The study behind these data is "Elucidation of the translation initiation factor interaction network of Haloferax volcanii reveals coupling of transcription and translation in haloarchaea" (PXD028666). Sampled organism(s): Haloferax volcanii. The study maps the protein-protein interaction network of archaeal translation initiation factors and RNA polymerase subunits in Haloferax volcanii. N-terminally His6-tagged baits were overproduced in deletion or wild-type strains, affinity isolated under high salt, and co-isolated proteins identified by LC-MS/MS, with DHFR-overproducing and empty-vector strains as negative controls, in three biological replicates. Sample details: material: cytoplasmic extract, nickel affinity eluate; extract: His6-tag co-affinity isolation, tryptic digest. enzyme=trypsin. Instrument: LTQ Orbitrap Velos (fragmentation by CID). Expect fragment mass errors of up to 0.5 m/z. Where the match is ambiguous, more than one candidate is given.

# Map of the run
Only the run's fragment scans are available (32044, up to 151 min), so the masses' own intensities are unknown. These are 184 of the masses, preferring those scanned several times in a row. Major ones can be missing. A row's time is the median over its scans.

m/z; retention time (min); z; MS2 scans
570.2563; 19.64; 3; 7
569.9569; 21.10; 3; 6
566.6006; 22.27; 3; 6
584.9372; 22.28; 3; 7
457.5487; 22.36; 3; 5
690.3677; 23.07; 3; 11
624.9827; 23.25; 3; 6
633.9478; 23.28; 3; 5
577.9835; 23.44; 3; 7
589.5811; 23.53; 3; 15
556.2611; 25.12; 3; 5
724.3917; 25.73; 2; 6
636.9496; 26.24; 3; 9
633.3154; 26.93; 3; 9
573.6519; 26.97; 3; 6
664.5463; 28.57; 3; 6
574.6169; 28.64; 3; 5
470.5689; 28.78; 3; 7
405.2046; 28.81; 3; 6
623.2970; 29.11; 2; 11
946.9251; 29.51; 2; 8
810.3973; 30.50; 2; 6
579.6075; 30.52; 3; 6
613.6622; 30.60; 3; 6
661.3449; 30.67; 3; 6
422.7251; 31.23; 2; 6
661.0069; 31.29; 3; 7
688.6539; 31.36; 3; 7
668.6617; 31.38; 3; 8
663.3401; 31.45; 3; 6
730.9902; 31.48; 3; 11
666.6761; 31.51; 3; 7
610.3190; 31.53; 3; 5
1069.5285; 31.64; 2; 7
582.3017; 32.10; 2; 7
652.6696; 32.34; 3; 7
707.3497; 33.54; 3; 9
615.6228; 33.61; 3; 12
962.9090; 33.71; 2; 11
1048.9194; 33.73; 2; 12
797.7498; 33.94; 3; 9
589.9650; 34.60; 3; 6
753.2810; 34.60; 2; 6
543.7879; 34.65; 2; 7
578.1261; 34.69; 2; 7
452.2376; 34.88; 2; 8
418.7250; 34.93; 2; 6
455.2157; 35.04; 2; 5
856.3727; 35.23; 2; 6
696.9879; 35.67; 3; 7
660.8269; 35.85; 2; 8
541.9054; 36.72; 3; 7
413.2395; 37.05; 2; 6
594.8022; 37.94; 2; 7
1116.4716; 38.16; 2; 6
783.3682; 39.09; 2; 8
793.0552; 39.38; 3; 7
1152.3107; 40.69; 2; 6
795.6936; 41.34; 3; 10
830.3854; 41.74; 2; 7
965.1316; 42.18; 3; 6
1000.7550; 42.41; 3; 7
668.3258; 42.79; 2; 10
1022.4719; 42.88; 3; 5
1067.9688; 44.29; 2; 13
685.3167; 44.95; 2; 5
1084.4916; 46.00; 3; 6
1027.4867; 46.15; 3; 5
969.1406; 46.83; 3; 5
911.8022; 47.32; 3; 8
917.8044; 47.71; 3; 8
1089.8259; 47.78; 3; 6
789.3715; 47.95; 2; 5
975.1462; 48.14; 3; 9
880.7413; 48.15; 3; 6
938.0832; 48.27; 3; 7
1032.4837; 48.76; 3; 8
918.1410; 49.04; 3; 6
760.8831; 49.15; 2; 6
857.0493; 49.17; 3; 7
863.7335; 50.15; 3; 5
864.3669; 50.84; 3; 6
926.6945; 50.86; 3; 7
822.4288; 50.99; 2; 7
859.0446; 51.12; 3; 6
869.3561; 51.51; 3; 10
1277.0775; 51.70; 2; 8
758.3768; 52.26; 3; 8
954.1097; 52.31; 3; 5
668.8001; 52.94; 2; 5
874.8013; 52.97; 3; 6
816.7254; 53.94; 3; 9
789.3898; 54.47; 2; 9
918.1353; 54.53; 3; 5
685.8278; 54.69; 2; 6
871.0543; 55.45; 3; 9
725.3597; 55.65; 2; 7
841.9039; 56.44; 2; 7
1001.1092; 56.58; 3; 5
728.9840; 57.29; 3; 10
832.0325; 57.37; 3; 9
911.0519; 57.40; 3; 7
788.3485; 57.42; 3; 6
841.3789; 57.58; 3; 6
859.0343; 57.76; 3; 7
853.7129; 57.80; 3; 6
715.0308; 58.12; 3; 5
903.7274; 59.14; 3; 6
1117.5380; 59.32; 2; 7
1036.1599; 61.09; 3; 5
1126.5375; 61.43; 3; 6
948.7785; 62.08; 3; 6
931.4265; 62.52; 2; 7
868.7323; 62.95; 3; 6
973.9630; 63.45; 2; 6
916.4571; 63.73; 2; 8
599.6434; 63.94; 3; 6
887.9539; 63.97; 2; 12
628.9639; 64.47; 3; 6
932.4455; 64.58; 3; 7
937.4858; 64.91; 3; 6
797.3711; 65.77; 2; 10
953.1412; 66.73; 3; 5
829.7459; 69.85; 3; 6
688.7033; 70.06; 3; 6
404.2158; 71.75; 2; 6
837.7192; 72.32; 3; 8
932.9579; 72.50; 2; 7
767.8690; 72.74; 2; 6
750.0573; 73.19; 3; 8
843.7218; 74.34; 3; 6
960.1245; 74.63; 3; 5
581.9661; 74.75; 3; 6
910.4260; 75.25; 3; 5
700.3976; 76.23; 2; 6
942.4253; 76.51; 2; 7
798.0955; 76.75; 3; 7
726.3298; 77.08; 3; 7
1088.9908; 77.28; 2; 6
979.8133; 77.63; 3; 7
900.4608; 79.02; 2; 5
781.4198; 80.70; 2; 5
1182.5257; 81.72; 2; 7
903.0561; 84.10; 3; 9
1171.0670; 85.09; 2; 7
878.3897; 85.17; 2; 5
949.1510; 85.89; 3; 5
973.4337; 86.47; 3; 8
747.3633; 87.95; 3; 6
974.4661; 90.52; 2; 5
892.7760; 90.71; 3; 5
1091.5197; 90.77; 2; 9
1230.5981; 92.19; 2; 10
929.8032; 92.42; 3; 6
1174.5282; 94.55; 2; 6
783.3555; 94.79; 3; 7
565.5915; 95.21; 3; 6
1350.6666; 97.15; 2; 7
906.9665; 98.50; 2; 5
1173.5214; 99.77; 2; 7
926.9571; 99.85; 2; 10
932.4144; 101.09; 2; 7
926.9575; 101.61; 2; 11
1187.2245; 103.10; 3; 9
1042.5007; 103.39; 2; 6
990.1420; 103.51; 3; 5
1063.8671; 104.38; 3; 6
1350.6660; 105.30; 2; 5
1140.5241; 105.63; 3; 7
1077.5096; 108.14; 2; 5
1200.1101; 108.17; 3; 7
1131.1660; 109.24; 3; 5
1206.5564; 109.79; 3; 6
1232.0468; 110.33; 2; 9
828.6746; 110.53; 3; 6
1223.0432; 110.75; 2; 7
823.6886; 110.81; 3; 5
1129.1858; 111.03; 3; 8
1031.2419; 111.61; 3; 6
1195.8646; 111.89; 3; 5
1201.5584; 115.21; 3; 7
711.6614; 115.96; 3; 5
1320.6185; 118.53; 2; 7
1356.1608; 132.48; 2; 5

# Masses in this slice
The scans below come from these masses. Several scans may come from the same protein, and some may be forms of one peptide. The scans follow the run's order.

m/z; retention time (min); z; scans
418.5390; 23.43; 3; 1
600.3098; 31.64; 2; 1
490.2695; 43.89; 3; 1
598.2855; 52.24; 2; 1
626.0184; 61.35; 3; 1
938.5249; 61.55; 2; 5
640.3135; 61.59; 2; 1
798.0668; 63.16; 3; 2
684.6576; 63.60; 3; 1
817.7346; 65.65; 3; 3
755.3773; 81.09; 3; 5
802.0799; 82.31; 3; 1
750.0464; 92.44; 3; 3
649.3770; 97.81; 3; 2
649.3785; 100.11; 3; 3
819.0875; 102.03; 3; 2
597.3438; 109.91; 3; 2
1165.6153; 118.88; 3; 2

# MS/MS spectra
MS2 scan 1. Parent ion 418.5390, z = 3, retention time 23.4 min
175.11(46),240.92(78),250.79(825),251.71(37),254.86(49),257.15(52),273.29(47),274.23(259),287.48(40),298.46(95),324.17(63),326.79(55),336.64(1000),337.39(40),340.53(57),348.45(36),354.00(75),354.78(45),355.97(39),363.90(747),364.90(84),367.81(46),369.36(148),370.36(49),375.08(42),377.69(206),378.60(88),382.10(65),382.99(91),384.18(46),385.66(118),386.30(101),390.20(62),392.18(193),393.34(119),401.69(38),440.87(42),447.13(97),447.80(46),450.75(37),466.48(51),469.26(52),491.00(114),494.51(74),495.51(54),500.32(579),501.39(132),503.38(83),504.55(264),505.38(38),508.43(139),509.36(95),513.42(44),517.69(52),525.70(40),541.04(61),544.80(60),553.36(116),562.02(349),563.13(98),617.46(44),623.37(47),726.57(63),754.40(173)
Peak labels: y_8(3+) (336.64) | y_4(2+) (250.79) | y_4 (500.32) | y_9(2+) (562.02) | y_8(2+) (504.55) | y_2 (274.23) | b_6(2+) (377.69) | b_6 (754.40) | y_4 iso1 (501.39) | b_8(2+) (491.00) | y_3-NH3 (386.30) | y_7(2+) (447.13) | y_7(3+) (298.46) | y_1 (175.11)
Best candidate: MDDRVHPEVR (fairly confident)
From: Ribose 1,5-bisphosphate isomerase (HVO_0966, D4GV73)

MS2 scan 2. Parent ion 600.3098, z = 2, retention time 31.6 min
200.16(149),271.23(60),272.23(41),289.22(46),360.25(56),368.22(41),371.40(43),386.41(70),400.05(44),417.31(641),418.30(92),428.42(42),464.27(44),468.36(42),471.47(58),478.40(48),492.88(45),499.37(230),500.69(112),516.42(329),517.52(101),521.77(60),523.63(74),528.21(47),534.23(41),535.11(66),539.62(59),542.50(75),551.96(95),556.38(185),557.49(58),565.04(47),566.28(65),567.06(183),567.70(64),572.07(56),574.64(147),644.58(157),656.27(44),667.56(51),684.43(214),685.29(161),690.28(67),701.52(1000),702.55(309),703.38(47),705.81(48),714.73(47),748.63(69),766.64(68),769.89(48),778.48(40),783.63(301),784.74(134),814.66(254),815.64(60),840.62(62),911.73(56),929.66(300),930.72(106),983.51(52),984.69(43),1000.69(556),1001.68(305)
Peak labels: y_7 (701.52) | y_4 (417.31) | y_10 (1000.69) | y_5 (516.42) | y_7 iso1 (702.55) | y_10 iso1 (1001.68) | b_8 (783.63) | y_9 (929.66) | y_8 (814.66) | b_5 (499.37) | b_7 (684.43) | b_6 (556.38) | y_6 (644.58) | b_2 (200.16) | b_8 iso1 (784.74) | y_9 iso1 (930.72) | y_5 iso1 (517.52) | y_4 iso1 (418.30) | b_4 (386.41) | b_9 (840.62) | b_3 (271.23) | y_8 iso1 (815.64) | b_6 iso1 (557.49) | a_5 (471.47) | y_3 (360.25) | y_11(2+) (565.04) | y_2 (289.22) | b_4-H2O (368.22)
Best candidate: AQADLGQVGANR (confident)
From: Ribose 1,5-bisphosphate isomerase (HVO_0966, D4GV73)

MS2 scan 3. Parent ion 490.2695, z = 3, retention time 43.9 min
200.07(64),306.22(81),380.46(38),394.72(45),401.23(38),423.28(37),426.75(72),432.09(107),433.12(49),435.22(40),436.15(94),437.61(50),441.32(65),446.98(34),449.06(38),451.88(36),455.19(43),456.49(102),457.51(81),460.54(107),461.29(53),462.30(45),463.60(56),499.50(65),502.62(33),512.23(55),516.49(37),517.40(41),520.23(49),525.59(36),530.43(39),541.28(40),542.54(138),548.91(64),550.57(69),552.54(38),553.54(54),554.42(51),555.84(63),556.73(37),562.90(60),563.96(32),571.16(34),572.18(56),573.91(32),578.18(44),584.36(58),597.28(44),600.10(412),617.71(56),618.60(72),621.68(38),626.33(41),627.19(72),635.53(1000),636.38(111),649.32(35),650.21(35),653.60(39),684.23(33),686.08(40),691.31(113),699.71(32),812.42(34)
Peak labels: y_12(2+) (635.53) | y_11(2+) (600.10) | y_10(2+) (542.54) | b_10(2+) (456.49) | b_2 (200.07) | b_7 (684.23)
Best candidate: AQADLGQVGANRLR (confident)
From: Ribose 1,5-bisphosphate isomerase (HVO_0966, D4GV73)

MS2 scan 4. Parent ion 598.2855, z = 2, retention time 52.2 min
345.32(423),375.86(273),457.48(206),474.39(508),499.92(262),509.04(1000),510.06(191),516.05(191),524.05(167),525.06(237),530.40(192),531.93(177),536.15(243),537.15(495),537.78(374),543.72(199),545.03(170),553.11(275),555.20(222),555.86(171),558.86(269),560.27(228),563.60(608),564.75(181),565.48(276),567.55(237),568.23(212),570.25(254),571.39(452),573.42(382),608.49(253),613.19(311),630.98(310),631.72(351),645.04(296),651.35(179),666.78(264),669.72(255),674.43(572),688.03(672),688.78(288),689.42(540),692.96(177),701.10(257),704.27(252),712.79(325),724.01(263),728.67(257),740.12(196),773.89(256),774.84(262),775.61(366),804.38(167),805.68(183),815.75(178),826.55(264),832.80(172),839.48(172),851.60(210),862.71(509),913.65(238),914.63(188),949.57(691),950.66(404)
Peak labels: y_9 (949.57) | y_6 (674.43) | y_8 (862.71) | y_4 (474.39) | y_3 (345.32) | y_9 iso1 (950.66) | y_5 (573.42) | y_7 (775.61)
Best candidate: DMSSTTVEGLR (confident)
From: Ribose 1,5-bisphosphate isomerase (HVO_0966, D4GV73)

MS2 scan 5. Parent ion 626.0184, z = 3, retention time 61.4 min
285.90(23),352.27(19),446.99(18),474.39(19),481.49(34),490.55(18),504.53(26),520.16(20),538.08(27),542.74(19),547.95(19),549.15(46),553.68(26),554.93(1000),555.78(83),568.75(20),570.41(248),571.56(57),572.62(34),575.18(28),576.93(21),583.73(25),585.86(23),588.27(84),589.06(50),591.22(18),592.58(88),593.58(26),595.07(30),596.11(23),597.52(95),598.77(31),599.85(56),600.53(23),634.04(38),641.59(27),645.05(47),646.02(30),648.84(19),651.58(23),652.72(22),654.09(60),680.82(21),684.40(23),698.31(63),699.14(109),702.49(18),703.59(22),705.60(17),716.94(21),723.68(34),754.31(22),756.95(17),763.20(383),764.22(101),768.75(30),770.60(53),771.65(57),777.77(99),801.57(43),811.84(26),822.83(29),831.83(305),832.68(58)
Peak labels: y_15(3+) (554.93) | y_14(2+) (763.20) | y_15(2+) (831.83) | y_5 (570.41) | b_11(2+) (597.52) | y_16(3+) (592.58) | y_5 iso1 (571.56) | y_7 (770.60) | b_4 (481.49)
Best candidate: TLHETRPTAVSLPNALR (confident)
From: Ribose 1,5-bisphosphate isomerase (HVO_0966, D4GV73)

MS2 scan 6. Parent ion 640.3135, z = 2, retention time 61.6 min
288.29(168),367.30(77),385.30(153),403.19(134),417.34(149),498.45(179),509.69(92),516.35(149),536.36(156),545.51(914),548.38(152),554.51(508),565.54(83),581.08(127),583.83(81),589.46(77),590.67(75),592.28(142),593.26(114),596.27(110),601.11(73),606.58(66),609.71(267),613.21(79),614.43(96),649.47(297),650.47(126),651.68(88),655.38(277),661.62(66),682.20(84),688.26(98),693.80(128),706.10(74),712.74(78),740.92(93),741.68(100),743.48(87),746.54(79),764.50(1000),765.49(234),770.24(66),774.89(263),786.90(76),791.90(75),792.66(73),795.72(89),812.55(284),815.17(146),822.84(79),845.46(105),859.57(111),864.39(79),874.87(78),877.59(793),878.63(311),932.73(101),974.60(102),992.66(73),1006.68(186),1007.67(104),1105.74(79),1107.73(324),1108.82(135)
Peak labels: y_6 (764.50) | y_9-H2O(2+) (545.51) | y_7 (877.59) | y_9(2+) (554.51) | y_9 (1107.73) | y_7 iso1 (878.63) | y_5 (649.47) | y_6 iso1 (765.49) | y_8 (1006.68) | b_5-H2O (498.45) | y_2 (288.29) | b_4-H2O (385.30) | y_4 (548.38) | y_3 (417.34) | b_5 (516.35) | y_9 iso1 (1108.82) | b_4 (403.19) | y_5 iso1 (650.47) | y_7-H2O (859.57) | b_8-H2O (845.46) | y_8 iso1 (1007.67) | b_9-H2O (974.60) | y_6-H2O (746.54) | b_10 (1105.74) | b_9 (992.66)
Best candidate: TATEIDTMEIR (confident)
From: Ribose 1,5-bisphosphate isomerase (HVO_0966, D4GV73)

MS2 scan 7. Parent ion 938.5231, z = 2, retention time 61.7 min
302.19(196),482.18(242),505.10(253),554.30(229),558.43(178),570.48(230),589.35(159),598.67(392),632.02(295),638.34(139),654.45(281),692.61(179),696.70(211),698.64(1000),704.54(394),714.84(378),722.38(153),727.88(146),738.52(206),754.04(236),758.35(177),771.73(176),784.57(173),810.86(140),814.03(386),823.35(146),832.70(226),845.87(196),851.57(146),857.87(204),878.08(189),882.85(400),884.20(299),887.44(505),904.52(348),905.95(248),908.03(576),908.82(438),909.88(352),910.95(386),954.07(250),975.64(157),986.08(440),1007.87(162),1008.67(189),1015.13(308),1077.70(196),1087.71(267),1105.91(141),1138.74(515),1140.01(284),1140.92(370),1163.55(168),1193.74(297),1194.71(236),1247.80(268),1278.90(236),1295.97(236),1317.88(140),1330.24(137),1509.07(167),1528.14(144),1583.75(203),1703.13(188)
Peak labels: y_13(2+) (698.64) | y_11 (1138.74) | b_11 (1193.74) | b_11 iso1 (1194.71) | y_5 (570.48) | a_5 (554.30) | b_6 (738.52) | y_8-H2O or b_16(2+) (851.57)
Best candidate: TLHETRPTAVSLPNALR (fairly confident)
From: Ribose 1,5-bisphosphate isomerase (HVO_0966, D4GV73)

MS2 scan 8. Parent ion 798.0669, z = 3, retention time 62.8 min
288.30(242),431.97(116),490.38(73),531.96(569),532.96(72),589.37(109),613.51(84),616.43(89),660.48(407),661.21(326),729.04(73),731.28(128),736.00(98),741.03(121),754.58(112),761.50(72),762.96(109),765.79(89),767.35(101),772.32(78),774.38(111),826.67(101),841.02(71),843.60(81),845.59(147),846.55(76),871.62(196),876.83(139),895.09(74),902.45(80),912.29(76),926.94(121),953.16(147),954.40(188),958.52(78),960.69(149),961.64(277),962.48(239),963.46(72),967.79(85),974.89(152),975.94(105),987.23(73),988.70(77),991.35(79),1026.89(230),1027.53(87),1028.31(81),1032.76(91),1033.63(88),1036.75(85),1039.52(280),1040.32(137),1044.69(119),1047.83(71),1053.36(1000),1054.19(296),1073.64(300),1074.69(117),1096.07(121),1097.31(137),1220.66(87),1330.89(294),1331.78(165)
Peak labels: b_20(2+) (1053.36) | y_9(2+) (531.96) | y_12(2+) (660.48) | b_10 (1073.64) | b_13 (1330.89) | y_2 (288.30) | y_19(2+) (1026.89) | b_8 (871.62) | b_13 iso1 (1331.78) | b_18(2+) (953.16) | y_7-NH3 (845.59) | y_16(2+) (876.83) | b_10 iso1 (1074.69) | y_7(2+) (431.97) | y_10(2+) (589.37) | a_6 (613.51) | a_8 (843.60) | b_9 (958.52) | b_19(2+) (988.70) | y_7-NH3 iso1 (846.55) | y_17(2+) (912.29) | y_14(2+) (761.50)
Best candidate: ALRTQATESDAADAEAFRAELR (confident)
From: Ribose 1,5-bisphosphate isomerase (HVO_0966, D4GV73)

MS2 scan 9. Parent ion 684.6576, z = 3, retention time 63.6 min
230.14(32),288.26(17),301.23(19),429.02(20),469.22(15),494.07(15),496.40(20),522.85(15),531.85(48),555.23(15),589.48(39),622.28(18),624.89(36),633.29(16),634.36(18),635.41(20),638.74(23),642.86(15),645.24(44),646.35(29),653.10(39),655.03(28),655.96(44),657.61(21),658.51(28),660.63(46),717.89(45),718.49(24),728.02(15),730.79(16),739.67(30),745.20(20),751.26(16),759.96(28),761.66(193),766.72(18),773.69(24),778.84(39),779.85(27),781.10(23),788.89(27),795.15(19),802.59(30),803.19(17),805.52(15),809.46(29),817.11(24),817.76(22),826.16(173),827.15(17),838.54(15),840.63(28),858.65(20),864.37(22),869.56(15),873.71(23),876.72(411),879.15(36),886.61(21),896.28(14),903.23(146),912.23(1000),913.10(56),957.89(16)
Relative to scan 8, the neutral mass is about 340.23 Da lighter. Recurring here: scan 8's y_10(2+), y_12(2+), y_14(2+), y_16(2+) and y_17(2+).
Peak labels: y_17(2+) (912.23) | y_16(2+) (876.72) | y_14(2+) (761.66) | y_15(2+) (826.16) | y_17-H2O(2+) (903.23) | y_12(2+) (660.63) | y_13(2+) (717.89) | y_10(2+) (589.48) | y_11(2+) (624.89) | b_2 (230.14)
Best candidate: TQATESDAADAEAFRAELR (confident)
From: Ribose 1,5-bisphosphate isomerase (HVO_0966, D4GV73)

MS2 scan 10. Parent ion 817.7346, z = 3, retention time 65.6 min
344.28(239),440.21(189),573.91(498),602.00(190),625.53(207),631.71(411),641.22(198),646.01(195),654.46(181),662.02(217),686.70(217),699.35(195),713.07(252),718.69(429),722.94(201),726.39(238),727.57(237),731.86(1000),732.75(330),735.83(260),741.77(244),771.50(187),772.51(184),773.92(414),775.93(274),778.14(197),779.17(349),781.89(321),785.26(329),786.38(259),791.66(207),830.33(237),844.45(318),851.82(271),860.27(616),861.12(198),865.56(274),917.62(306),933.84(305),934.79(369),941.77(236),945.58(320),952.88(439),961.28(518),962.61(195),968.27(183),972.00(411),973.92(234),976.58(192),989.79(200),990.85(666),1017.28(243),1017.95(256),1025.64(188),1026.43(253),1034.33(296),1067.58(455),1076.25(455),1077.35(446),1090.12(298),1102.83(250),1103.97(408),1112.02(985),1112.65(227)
Relative to scan 9, the neutral mass is about 399.23 Da heavier. Shifted by that mass, divided by the ion's charge: that scan's y_12(2+) to 860.27 (y_16(2+) here), y_13(2+) to 917.62 (y_17(2+) here), y_14(2+) to 961.28 (y_18(2+) here), y_16(2+) to 1076.25 (y_20(2+) here), y_17(2+) to 1112.02 (y_21(2+) here).
Peak labels: y_13(2+) (731.86) | y_21(2+) (1112.02) | y_16(2+) (860.27) | y_18(2+) (961.28) | y_16(3+) (573.91) | y_20(2+) (1076.25) | y_11(2+) or b_13(2+) (631.71) | b_21(2+) (1103.97) | y_17(2+) (917.62) | b_19(2+) (1017.95) | y_6(2+) (344.28) | y_18(3+) (641.22) | y_19(2+) or y_9-H2O (1025.64)
Best candidate: TQATESDAADAEAFRAELRATAR (confident)
From: Ribose 1,5-bisphosphate isomerase (HVO_0966, D4GV73)

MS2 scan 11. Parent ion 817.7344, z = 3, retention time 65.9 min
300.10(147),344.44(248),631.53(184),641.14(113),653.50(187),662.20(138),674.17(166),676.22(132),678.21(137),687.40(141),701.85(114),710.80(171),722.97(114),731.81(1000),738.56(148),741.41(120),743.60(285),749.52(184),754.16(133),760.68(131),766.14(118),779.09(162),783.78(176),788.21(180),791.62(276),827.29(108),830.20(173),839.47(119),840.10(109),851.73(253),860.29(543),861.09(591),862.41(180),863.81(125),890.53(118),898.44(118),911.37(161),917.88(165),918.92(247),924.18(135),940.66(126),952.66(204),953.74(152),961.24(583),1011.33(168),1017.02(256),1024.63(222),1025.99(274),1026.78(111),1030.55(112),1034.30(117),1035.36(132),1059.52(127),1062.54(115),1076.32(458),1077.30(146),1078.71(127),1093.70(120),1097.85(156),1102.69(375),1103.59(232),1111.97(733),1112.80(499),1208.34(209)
Same precursor as scan 10 and at about the same time. Shared peaks include scan 10's y_6(2+), y_13(2+), y_16(2+), y_18(2+), y_20(2+) and y_21(2+).
Peak labels: y_13(2+) (731.81) | y_21(2+) (1111.97) | y_18(2+) (961.24) | y_16(2+) (860.29) | y_20(2+) (1076.32) | y_21-H2O(2+) (1102.69) | y_6(2+) (344.44) | y_11(2+) or b_13(2+) (631.53) | y_6 (687.40)
Best candidate: TQATESDAADAEAFRAELRATAR (confident)
From: Ribose 1,5-bisphosphate isomerase (HVO_0966, D4GV73)

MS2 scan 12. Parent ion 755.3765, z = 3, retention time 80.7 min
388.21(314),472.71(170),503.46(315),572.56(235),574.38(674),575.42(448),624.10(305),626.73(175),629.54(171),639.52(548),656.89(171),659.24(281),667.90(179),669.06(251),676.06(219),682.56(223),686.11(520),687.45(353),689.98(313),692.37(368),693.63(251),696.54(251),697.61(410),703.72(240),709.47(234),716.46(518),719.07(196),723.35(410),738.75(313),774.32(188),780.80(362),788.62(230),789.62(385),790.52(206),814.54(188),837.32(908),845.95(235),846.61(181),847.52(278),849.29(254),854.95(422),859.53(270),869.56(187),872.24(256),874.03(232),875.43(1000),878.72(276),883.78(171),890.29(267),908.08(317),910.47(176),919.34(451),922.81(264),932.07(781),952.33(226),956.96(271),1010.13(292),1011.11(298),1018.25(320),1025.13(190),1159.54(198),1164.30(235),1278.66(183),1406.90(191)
Peak labels: y_17(2+) (875.43) | y_6 (574.38) | b_11(2+) (639.52) | b_15(2+) (789.62) | y_7 (687.45) | y_5 (503.46) | y_4 (388.21) | b_14(2+) (738.75) | b_20(2+) (1010.13) | y_9 (859.53) | y_14(2+) (693.63) | b_13(2+) (703.72) | y_12(2+) (572.56) | b_16(2+) (845.95) | y_8 (788.62) | b_12(2+) (667.90)
Best candidate: TATEIDTM(+15.99)EIRGAATIADAAAR (confident)
From: Ribose 1,5-bisphosphate isomerase (HVO_0966, D4GV73)

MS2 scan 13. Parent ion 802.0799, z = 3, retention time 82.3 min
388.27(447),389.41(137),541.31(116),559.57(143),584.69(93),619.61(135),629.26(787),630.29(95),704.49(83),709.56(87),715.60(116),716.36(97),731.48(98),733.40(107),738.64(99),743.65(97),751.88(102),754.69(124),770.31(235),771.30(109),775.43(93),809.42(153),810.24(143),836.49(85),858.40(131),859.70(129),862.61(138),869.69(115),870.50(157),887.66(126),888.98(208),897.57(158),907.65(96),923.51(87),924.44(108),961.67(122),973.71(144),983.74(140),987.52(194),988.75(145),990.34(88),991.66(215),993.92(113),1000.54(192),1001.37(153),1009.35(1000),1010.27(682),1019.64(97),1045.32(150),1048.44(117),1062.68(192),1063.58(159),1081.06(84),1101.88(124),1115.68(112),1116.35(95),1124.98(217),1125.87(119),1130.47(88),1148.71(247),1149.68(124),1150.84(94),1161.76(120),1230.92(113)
Peak labels: b_19(2+) (1009.35) | y_13(2+) (629.26) | y_4 (388.27) | b_10 (1148.71) | y_22(2+) (1124.98) | y_11 (987.52) | b_8-H2O (870.50) | b_5 (559.57) | y_4 iso1 (389.41) | y_9 or b_16(2+) (859.70) | b_10 iso1 (1149.68) | b_5-H2O (541.31) | b_22(2+) or y_22-H2O(2+) (1115.68) | b_9 (1019.64) | b_12(2+) (709.56) | y_18(2+) (923.51)
Best candidate: RTATEIDTMEIRGAATIADAAAR (fairly confident)
From: Ribose 1,5-bisphosphate isomerase (HVO_0966, D4GV73)

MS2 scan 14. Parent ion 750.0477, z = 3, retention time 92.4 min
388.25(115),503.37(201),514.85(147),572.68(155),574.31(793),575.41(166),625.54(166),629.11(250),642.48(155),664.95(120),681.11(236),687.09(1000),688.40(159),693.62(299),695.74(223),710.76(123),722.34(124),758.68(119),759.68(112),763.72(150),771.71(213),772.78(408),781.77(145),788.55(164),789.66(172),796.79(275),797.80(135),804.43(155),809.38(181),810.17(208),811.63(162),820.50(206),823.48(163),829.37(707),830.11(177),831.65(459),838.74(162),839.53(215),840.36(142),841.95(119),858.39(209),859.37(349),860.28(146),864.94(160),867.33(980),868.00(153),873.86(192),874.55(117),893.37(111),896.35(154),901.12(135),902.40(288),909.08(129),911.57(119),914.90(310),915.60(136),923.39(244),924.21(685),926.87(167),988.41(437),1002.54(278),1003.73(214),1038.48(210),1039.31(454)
Relative to scan 12, this peptide measures about 15.99 Da lighter. Recurring here: scan 12's y_4, y_5, y_6, y_7, y_8, y_9 and y_14(2+). Shifted by that mass, divided by the ion's charge: scan 12's y_17(2+) to 867.33.
Peak labels: y_7 (687.09) | y_17(2+) (867.33) | y_6 (574.31) | y_19(2+) (988.41) | y_9 (859.37) | y_14(2+) (693.62) | y_13(2+) (629.11) | y_18(2+) (923.39) | y_20(2+) (1038.48) | y_5 (503.37) | y_16(2+) (809.38) | y_6 iso1 (575.41) | y_8 (788.55) | y_9 iso1 (860.28) | y_4 (388.25)
Best candidate: TATEIDTMEIRGAATIADAAAR (confident)
From: Ribose 1,5-bisphosphate isomerase (HVO_0966, D4GV73)

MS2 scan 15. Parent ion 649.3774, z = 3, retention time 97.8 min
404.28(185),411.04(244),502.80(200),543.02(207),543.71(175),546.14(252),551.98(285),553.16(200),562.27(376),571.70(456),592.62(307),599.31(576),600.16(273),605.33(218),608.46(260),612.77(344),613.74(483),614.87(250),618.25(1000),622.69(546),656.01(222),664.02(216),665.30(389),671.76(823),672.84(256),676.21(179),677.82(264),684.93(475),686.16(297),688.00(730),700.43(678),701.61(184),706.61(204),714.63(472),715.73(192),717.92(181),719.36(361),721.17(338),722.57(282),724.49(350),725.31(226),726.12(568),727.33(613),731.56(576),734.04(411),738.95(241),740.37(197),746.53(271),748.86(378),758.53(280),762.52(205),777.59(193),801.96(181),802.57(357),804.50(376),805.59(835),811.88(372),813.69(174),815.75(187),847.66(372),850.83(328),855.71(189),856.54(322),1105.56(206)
Peak labels: y_6 (618.25) | b_7 (805.59) | y_7 (731.56) | b_13(2+) (714.63) | y_11(2+) (571.70) | b_12(2+) (665.30) | b_10(2+) (551.98) | b_11(2+) (608.46) | b_12-H2O(2+) (656.01) | b_10-H2O(2+) (543.02) | a_7 (777.59) | b_15(2+) (815.75) | y_4 (404.28)
Best candidate: RLHELGVPVTLIVDSAAR (confident)
From: Ribose 1,5-bisphosphate isomerase (HVO_0966, D4GV73)

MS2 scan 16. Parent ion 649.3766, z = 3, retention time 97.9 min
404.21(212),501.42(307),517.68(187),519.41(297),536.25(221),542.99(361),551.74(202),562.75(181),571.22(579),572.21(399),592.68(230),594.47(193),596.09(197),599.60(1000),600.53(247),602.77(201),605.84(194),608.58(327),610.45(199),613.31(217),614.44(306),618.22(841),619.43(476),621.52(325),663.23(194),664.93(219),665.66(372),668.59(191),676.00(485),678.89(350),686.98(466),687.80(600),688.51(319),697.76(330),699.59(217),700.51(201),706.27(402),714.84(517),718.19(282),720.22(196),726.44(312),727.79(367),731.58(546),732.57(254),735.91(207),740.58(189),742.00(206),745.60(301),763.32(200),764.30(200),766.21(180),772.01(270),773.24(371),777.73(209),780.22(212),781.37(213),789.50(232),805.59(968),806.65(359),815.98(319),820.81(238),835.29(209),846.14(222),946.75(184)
Same precursor as scan 15 and at about the same time. Recurring here: that scan's b_10(2+), b_11(2+), b_12(2+), b_13(2+), y_4, y_6, y_7 and y_11(2+).
Peak labels: b_7 (805.59) | y_6 (618.22) | y_11(2+) (571.22) | y_7 (731.58) | b_13(2+) (714.84) | y_14(2+) or b_6 (706.27) | b_7 iso1 (806.65) | b_11(2+) (608.58) | b_9(2+) (501.42) | y_5 (519.41) | b_14(2+) (772.01) | y_7 iso1 (732.57) | b_4 (536.25) | b_12(2+) (664.93) | y_4 (404.21) | b_10(2+) (551.74)
Best candidate: RLHELGVPVTLIVDSAAR (confident)
From: Ribose 1,5-bisphosphate isomerase (HVO_0966, D4GV73)

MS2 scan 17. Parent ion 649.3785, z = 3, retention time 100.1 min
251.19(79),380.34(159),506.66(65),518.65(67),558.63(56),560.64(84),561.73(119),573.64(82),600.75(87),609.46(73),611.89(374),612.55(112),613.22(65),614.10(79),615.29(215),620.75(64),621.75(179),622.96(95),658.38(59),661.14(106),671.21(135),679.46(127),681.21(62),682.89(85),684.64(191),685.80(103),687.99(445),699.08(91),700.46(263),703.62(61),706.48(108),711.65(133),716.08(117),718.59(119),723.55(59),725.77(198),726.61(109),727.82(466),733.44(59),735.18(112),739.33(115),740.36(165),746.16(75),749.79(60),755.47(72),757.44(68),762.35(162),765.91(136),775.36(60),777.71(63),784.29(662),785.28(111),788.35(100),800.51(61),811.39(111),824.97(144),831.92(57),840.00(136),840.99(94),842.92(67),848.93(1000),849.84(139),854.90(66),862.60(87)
Peak labels: y_16(2+) (848.93) | y_15(2+) (784.29) | y_14(2+) (727.82) | y_17(3+) (611.89) | b_3 (380.34) | y_13(2+) (699.08) | y_11(2+) (600.75) | b_2 (251.19) | y_7-NH3 (757.44) | y_6-NH3 (658.38)
Best candidate: LHELGVPVTLIVDSAARR (tentative)
From: Ribose 1,5-bisphosphate isomerase (HVO_0966, D4GV73), if the peptide is right

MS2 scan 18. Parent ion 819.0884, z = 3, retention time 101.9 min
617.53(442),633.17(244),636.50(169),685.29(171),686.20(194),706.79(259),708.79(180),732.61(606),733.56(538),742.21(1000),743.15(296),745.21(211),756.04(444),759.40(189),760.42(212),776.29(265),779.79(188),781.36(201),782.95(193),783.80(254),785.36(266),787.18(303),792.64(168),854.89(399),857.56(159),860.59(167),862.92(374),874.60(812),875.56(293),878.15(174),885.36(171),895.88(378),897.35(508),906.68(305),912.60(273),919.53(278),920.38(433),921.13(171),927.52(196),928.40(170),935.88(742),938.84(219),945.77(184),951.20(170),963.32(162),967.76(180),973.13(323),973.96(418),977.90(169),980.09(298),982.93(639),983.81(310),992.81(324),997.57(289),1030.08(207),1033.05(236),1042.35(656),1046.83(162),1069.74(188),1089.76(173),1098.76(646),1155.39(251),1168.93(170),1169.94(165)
Peak labels: b_14(2+) (742.21) | y_9 (874.60) | y_7 (732.61) | y_6 (617.53) | b_18(2+) (920.38) | b_17(2+) (862.92) | y_9 iso1 (875.56) | b_13(2+) (706.79) | b_23(2+) (1155.39) | b_9 (1069.74) | b_7 (857.56)
Best candidate: YLNDVDHVLVGADAVAADGSVINK (fairly confident)
From: Ribose 1,5-bisphosphate isomerase (HVO_0966, D4GV73)

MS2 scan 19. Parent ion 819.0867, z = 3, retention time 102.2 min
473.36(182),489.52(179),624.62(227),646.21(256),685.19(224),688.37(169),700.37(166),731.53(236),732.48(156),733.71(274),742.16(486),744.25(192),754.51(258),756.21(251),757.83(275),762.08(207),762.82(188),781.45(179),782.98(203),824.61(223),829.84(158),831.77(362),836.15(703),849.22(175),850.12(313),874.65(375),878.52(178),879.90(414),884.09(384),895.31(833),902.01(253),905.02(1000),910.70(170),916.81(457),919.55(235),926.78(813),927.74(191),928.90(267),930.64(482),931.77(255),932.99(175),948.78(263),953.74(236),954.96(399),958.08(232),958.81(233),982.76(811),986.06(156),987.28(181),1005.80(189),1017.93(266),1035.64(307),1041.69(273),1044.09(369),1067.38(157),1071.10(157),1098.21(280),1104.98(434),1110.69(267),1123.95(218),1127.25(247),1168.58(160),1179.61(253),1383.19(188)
Peak labels: b_14(2+) (742.16) | y_9 (874.65) | b_22(2+) (1098.21) | b_21(2+) (1041.69) | b_19(2+) (948.78) | y_4 (473.36) | b_10 (1168.58)
Best candidate: YLNDVDHVLVGADAVAADGSVINK (fairly confident)
From: Ribose 1,5-bisphosphate isomerase (HVO_0966, D4GV73)

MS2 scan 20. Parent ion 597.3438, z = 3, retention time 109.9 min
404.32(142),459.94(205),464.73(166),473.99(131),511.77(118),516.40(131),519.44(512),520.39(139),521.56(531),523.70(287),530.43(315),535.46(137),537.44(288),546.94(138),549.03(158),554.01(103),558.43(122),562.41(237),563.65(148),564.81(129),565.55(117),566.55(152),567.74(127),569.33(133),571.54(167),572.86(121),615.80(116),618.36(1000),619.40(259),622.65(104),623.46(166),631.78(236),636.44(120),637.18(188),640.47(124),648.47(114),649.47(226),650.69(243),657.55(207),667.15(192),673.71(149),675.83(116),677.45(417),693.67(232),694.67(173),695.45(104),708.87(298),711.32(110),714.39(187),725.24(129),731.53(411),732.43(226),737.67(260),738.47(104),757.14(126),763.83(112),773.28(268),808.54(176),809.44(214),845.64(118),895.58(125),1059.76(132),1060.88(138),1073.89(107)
Against scan 16, the neutral mass is about 156.10 Da lighter. Recurring here: that scan's y_4, y_5, y_6, y_7 and y_11(2+). Moved by the same mass, divided by the ion's charge: that scan's b_11(2+) to 530.43 (b_10(2+) here), b_13(2+) to 636.44 (b_12(2+) here).
Peak labels: y_6 (618.36) | b_10-H2O(2+) (521.56) | y_5 (519.44) | y_7 (731.53) | b_10(2+) (530.43) | b_15(2+) (773.28) | b_14(2+) (737.67) | y_6 iso1 (619.40) | b_6 or y_13(2+) (649.47) | y_7 iso1 (732.43) | b_16(2+) (808.54) | y_11(2+) (571.54) | y_4 (404.32) | y_5 iso1 (520.39) | b_10 (1059.76) | b_12(2+) (636.44) | b_8 (845.64)
Best candidate: LHELGVPVTLIVDSAAR (confident)
From: Ribose 1,5-bisphosphate isomerase (HVO_0966, D4GV73)

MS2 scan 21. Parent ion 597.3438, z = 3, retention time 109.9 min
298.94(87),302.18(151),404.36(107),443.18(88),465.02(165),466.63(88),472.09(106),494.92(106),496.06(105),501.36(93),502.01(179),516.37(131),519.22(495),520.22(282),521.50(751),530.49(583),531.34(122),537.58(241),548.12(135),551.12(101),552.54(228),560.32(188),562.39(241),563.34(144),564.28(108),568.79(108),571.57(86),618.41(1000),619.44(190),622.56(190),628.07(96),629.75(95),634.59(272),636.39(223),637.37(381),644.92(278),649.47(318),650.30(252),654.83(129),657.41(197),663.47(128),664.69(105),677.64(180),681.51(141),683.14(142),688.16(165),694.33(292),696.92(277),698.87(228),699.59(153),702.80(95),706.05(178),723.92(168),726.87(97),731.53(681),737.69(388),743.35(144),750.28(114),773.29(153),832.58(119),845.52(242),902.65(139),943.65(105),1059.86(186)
The same precursor as scan 20 and at about the same time. The peaks in common include that scan's b_12(2+), b_14(2+), b_15(2+), y_4, y_5, y_6, y_7 and y_11(2+).
Peak labels: y_6 (618.41) | b_10-H2O(2+) (521.50) | y_7 (731.53) | b_10(2+) (530.49) | y_5 (519.22) | b_14(2+) (737.69) | b_6 or y_13(2+) (649.47) | b_8 (845.52) | b_12(2+) (636.39) | y_6 iso1 (619.44) | y_14(2+) (706.05) | b_15(2+) (773.29) | y_4 (404.36) | y_5-H2O (501.36) | y_11(2+) (571.57)
Best candidate: LHELGVPVTLIVDSAAR (confident)
From: Ribose 1,5-bisphosphate isomerase (HVO_0966, D4GV73)

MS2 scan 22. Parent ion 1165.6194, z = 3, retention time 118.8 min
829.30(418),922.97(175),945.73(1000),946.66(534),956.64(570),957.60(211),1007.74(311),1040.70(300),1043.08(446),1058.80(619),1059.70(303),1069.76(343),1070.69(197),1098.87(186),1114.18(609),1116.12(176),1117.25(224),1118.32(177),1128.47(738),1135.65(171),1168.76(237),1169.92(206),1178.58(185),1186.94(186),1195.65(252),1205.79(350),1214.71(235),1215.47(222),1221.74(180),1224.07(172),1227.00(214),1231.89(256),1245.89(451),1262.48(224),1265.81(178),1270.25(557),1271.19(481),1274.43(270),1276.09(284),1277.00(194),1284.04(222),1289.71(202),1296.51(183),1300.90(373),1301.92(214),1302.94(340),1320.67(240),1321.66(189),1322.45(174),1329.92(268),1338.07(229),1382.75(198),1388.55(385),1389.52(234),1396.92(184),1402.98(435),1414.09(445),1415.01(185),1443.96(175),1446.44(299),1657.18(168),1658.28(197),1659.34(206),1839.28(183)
Peak labels: y_10 (945.73) | y_11 (1058.80) | b_8 (956.64) | y_27(2+) (1270.25) | y_10 iso1 (946.66) | y_14 (1414.09) | y_17(2+) (829.30) | y_29(2+) (1388.55) | y_13 (1300.90) | b_9 (1069.76) | y_11 iso1 (1059.70) | b_25(2+) (1276.09) | b_10 (1168.76) | y_13 iso1 (1301.92) | b_8 iso1 (957.60) | b_10 iso1 (1169.92) | b_9 iso1 (1070.69) | y_12 (1186.94) | y_14 iso1 (1415.01) | y_24(2+) (1135.65) | y_17 (1657.18)
Best candidate: YLNDVDHVLVGADAVAADGSVINKIGTSGLAVNAR (fairly confident)
From: Ribose 1,5-bisphosphate isomerase (HVO_0966, D4GV73)

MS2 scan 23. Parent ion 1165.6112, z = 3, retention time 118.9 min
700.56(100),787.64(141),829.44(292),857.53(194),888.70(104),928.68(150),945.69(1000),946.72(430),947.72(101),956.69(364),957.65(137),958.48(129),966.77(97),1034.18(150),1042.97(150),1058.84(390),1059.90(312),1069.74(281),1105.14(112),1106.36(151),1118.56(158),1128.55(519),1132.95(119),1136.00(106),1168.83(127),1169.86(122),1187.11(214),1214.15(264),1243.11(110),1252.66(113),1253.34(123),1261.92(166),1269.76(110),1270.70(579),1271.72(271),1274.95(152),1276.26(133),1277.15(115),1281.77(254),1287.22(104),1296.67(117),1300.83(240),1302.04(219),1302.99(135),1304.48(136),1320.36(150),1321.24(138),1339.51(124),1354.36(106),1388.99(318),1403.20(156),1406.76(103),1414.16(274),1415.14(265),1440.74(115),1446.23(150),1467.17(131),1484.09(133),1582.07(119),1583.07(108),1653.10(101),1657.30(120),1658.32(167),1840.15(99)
The same precursor as scan 22 and at about the same time. Shared peaks include that scan's b_9, b_10, y_10, y_11, y_13, y_14, y_17(2+) and y_24(2+).
Peak labels: y_10 (945.69) | y_10 iso1 (946.72) | y_11 (1058.84) | b_8 (956.69) | y_11 iso1 (1059.90) | y_17(2+) (829.44) | b_9 (1069.74) | y_14 (1414.16) | y_14 iso1 (1415.14) | y_26(2+) (1214.15) | y_13 (1300.83) | b_7 (857.53) | y_10-NH3 or a_8 (928.68) | y_22(2+) (1042.97) | y_30(2+) (1446.23) | y_8 (787.64) | b_26(2+) (1304.48) | b_10 (1168.83) | b_15 or y_16-H2O (1582.07) | y_24(2+) (1136.00) | y_9 (888.70) | b_16 (1653.10) | y_7 (700.56)
Best candidate: YLNDVDHVLVGADAVAADGSVINKIGTSGLAVNAR (confident)
From: Ribose 1,5-bisphosphate isomerase (HVO_0966, D4GV73)

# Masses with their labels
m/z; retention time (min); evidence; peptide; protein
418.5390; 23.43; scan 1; MDDRVHPEVR; HVO_0966
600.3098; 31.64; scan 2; AQADLGQVGANR; HVO_0966
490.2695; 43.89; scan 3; AQADLGQVGANRLR; HVO_0966
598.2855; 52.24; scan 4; DMSSTTVEGLR; HVO_0966
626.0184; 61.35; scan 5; TLHETRPTAVSLPNALR; HVO_0966
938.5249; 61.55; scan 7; TLHETRPTAVSLPNALR; HVO_0966
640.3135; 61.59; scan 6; TATEIDTMEIR; HVO_0966
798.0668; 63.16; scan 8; ALRTQATESDAADAEAFRAELR; HVO_0966
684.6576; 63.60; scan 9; TQATESDAADAEAFRAELR; HVO_0966
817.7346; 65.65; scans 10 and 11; TQATESDAADAEAFRAELRATAR; HVO_0966
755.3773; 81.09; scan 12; TATEIDTM(+15.99)EIRGAATIADAAAR; HVO_0966
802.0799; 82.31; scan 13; RTATEIDTMEIRGAATIADAAAR; HVO_0966
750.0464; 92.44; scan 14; TATEIDTMEIRGAATIADAAAR; HVO_0966
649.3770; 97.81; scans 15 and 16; RLHELGVPVTLIVDSAAR; HVO_0966
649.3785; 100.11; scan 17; LHELGVPVTLIVDSAARR (only a guess); HVO_0966, if the peptide is right
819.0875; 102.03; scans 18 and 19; YLNDVDHVLVGADAVAADGSVINK; HVO_0966
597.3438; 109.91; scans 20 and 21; LHELGVPVTLIVDSAAR; HVO_0966
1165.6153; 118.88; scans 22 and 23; YLNDVDHVLVGADAVAADGSVINKIGTSGLAVNAR; HVO_0966

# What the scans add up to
- Scans 1, 2, 3, 4, 5, 6, 7, 8, 9, 10, 11, 12, 13, 14, 15, 16, 18, 19, 20, 21, 22 and 23: 15 peptides of Ribose 1,5-bisphosphate isomerase (HVO_0966, D4GV73). These scans cover residues 1-76, 81-91, 108-121, 168-185 and 187-221 of its 323 residues. Scan 17 may belong here too.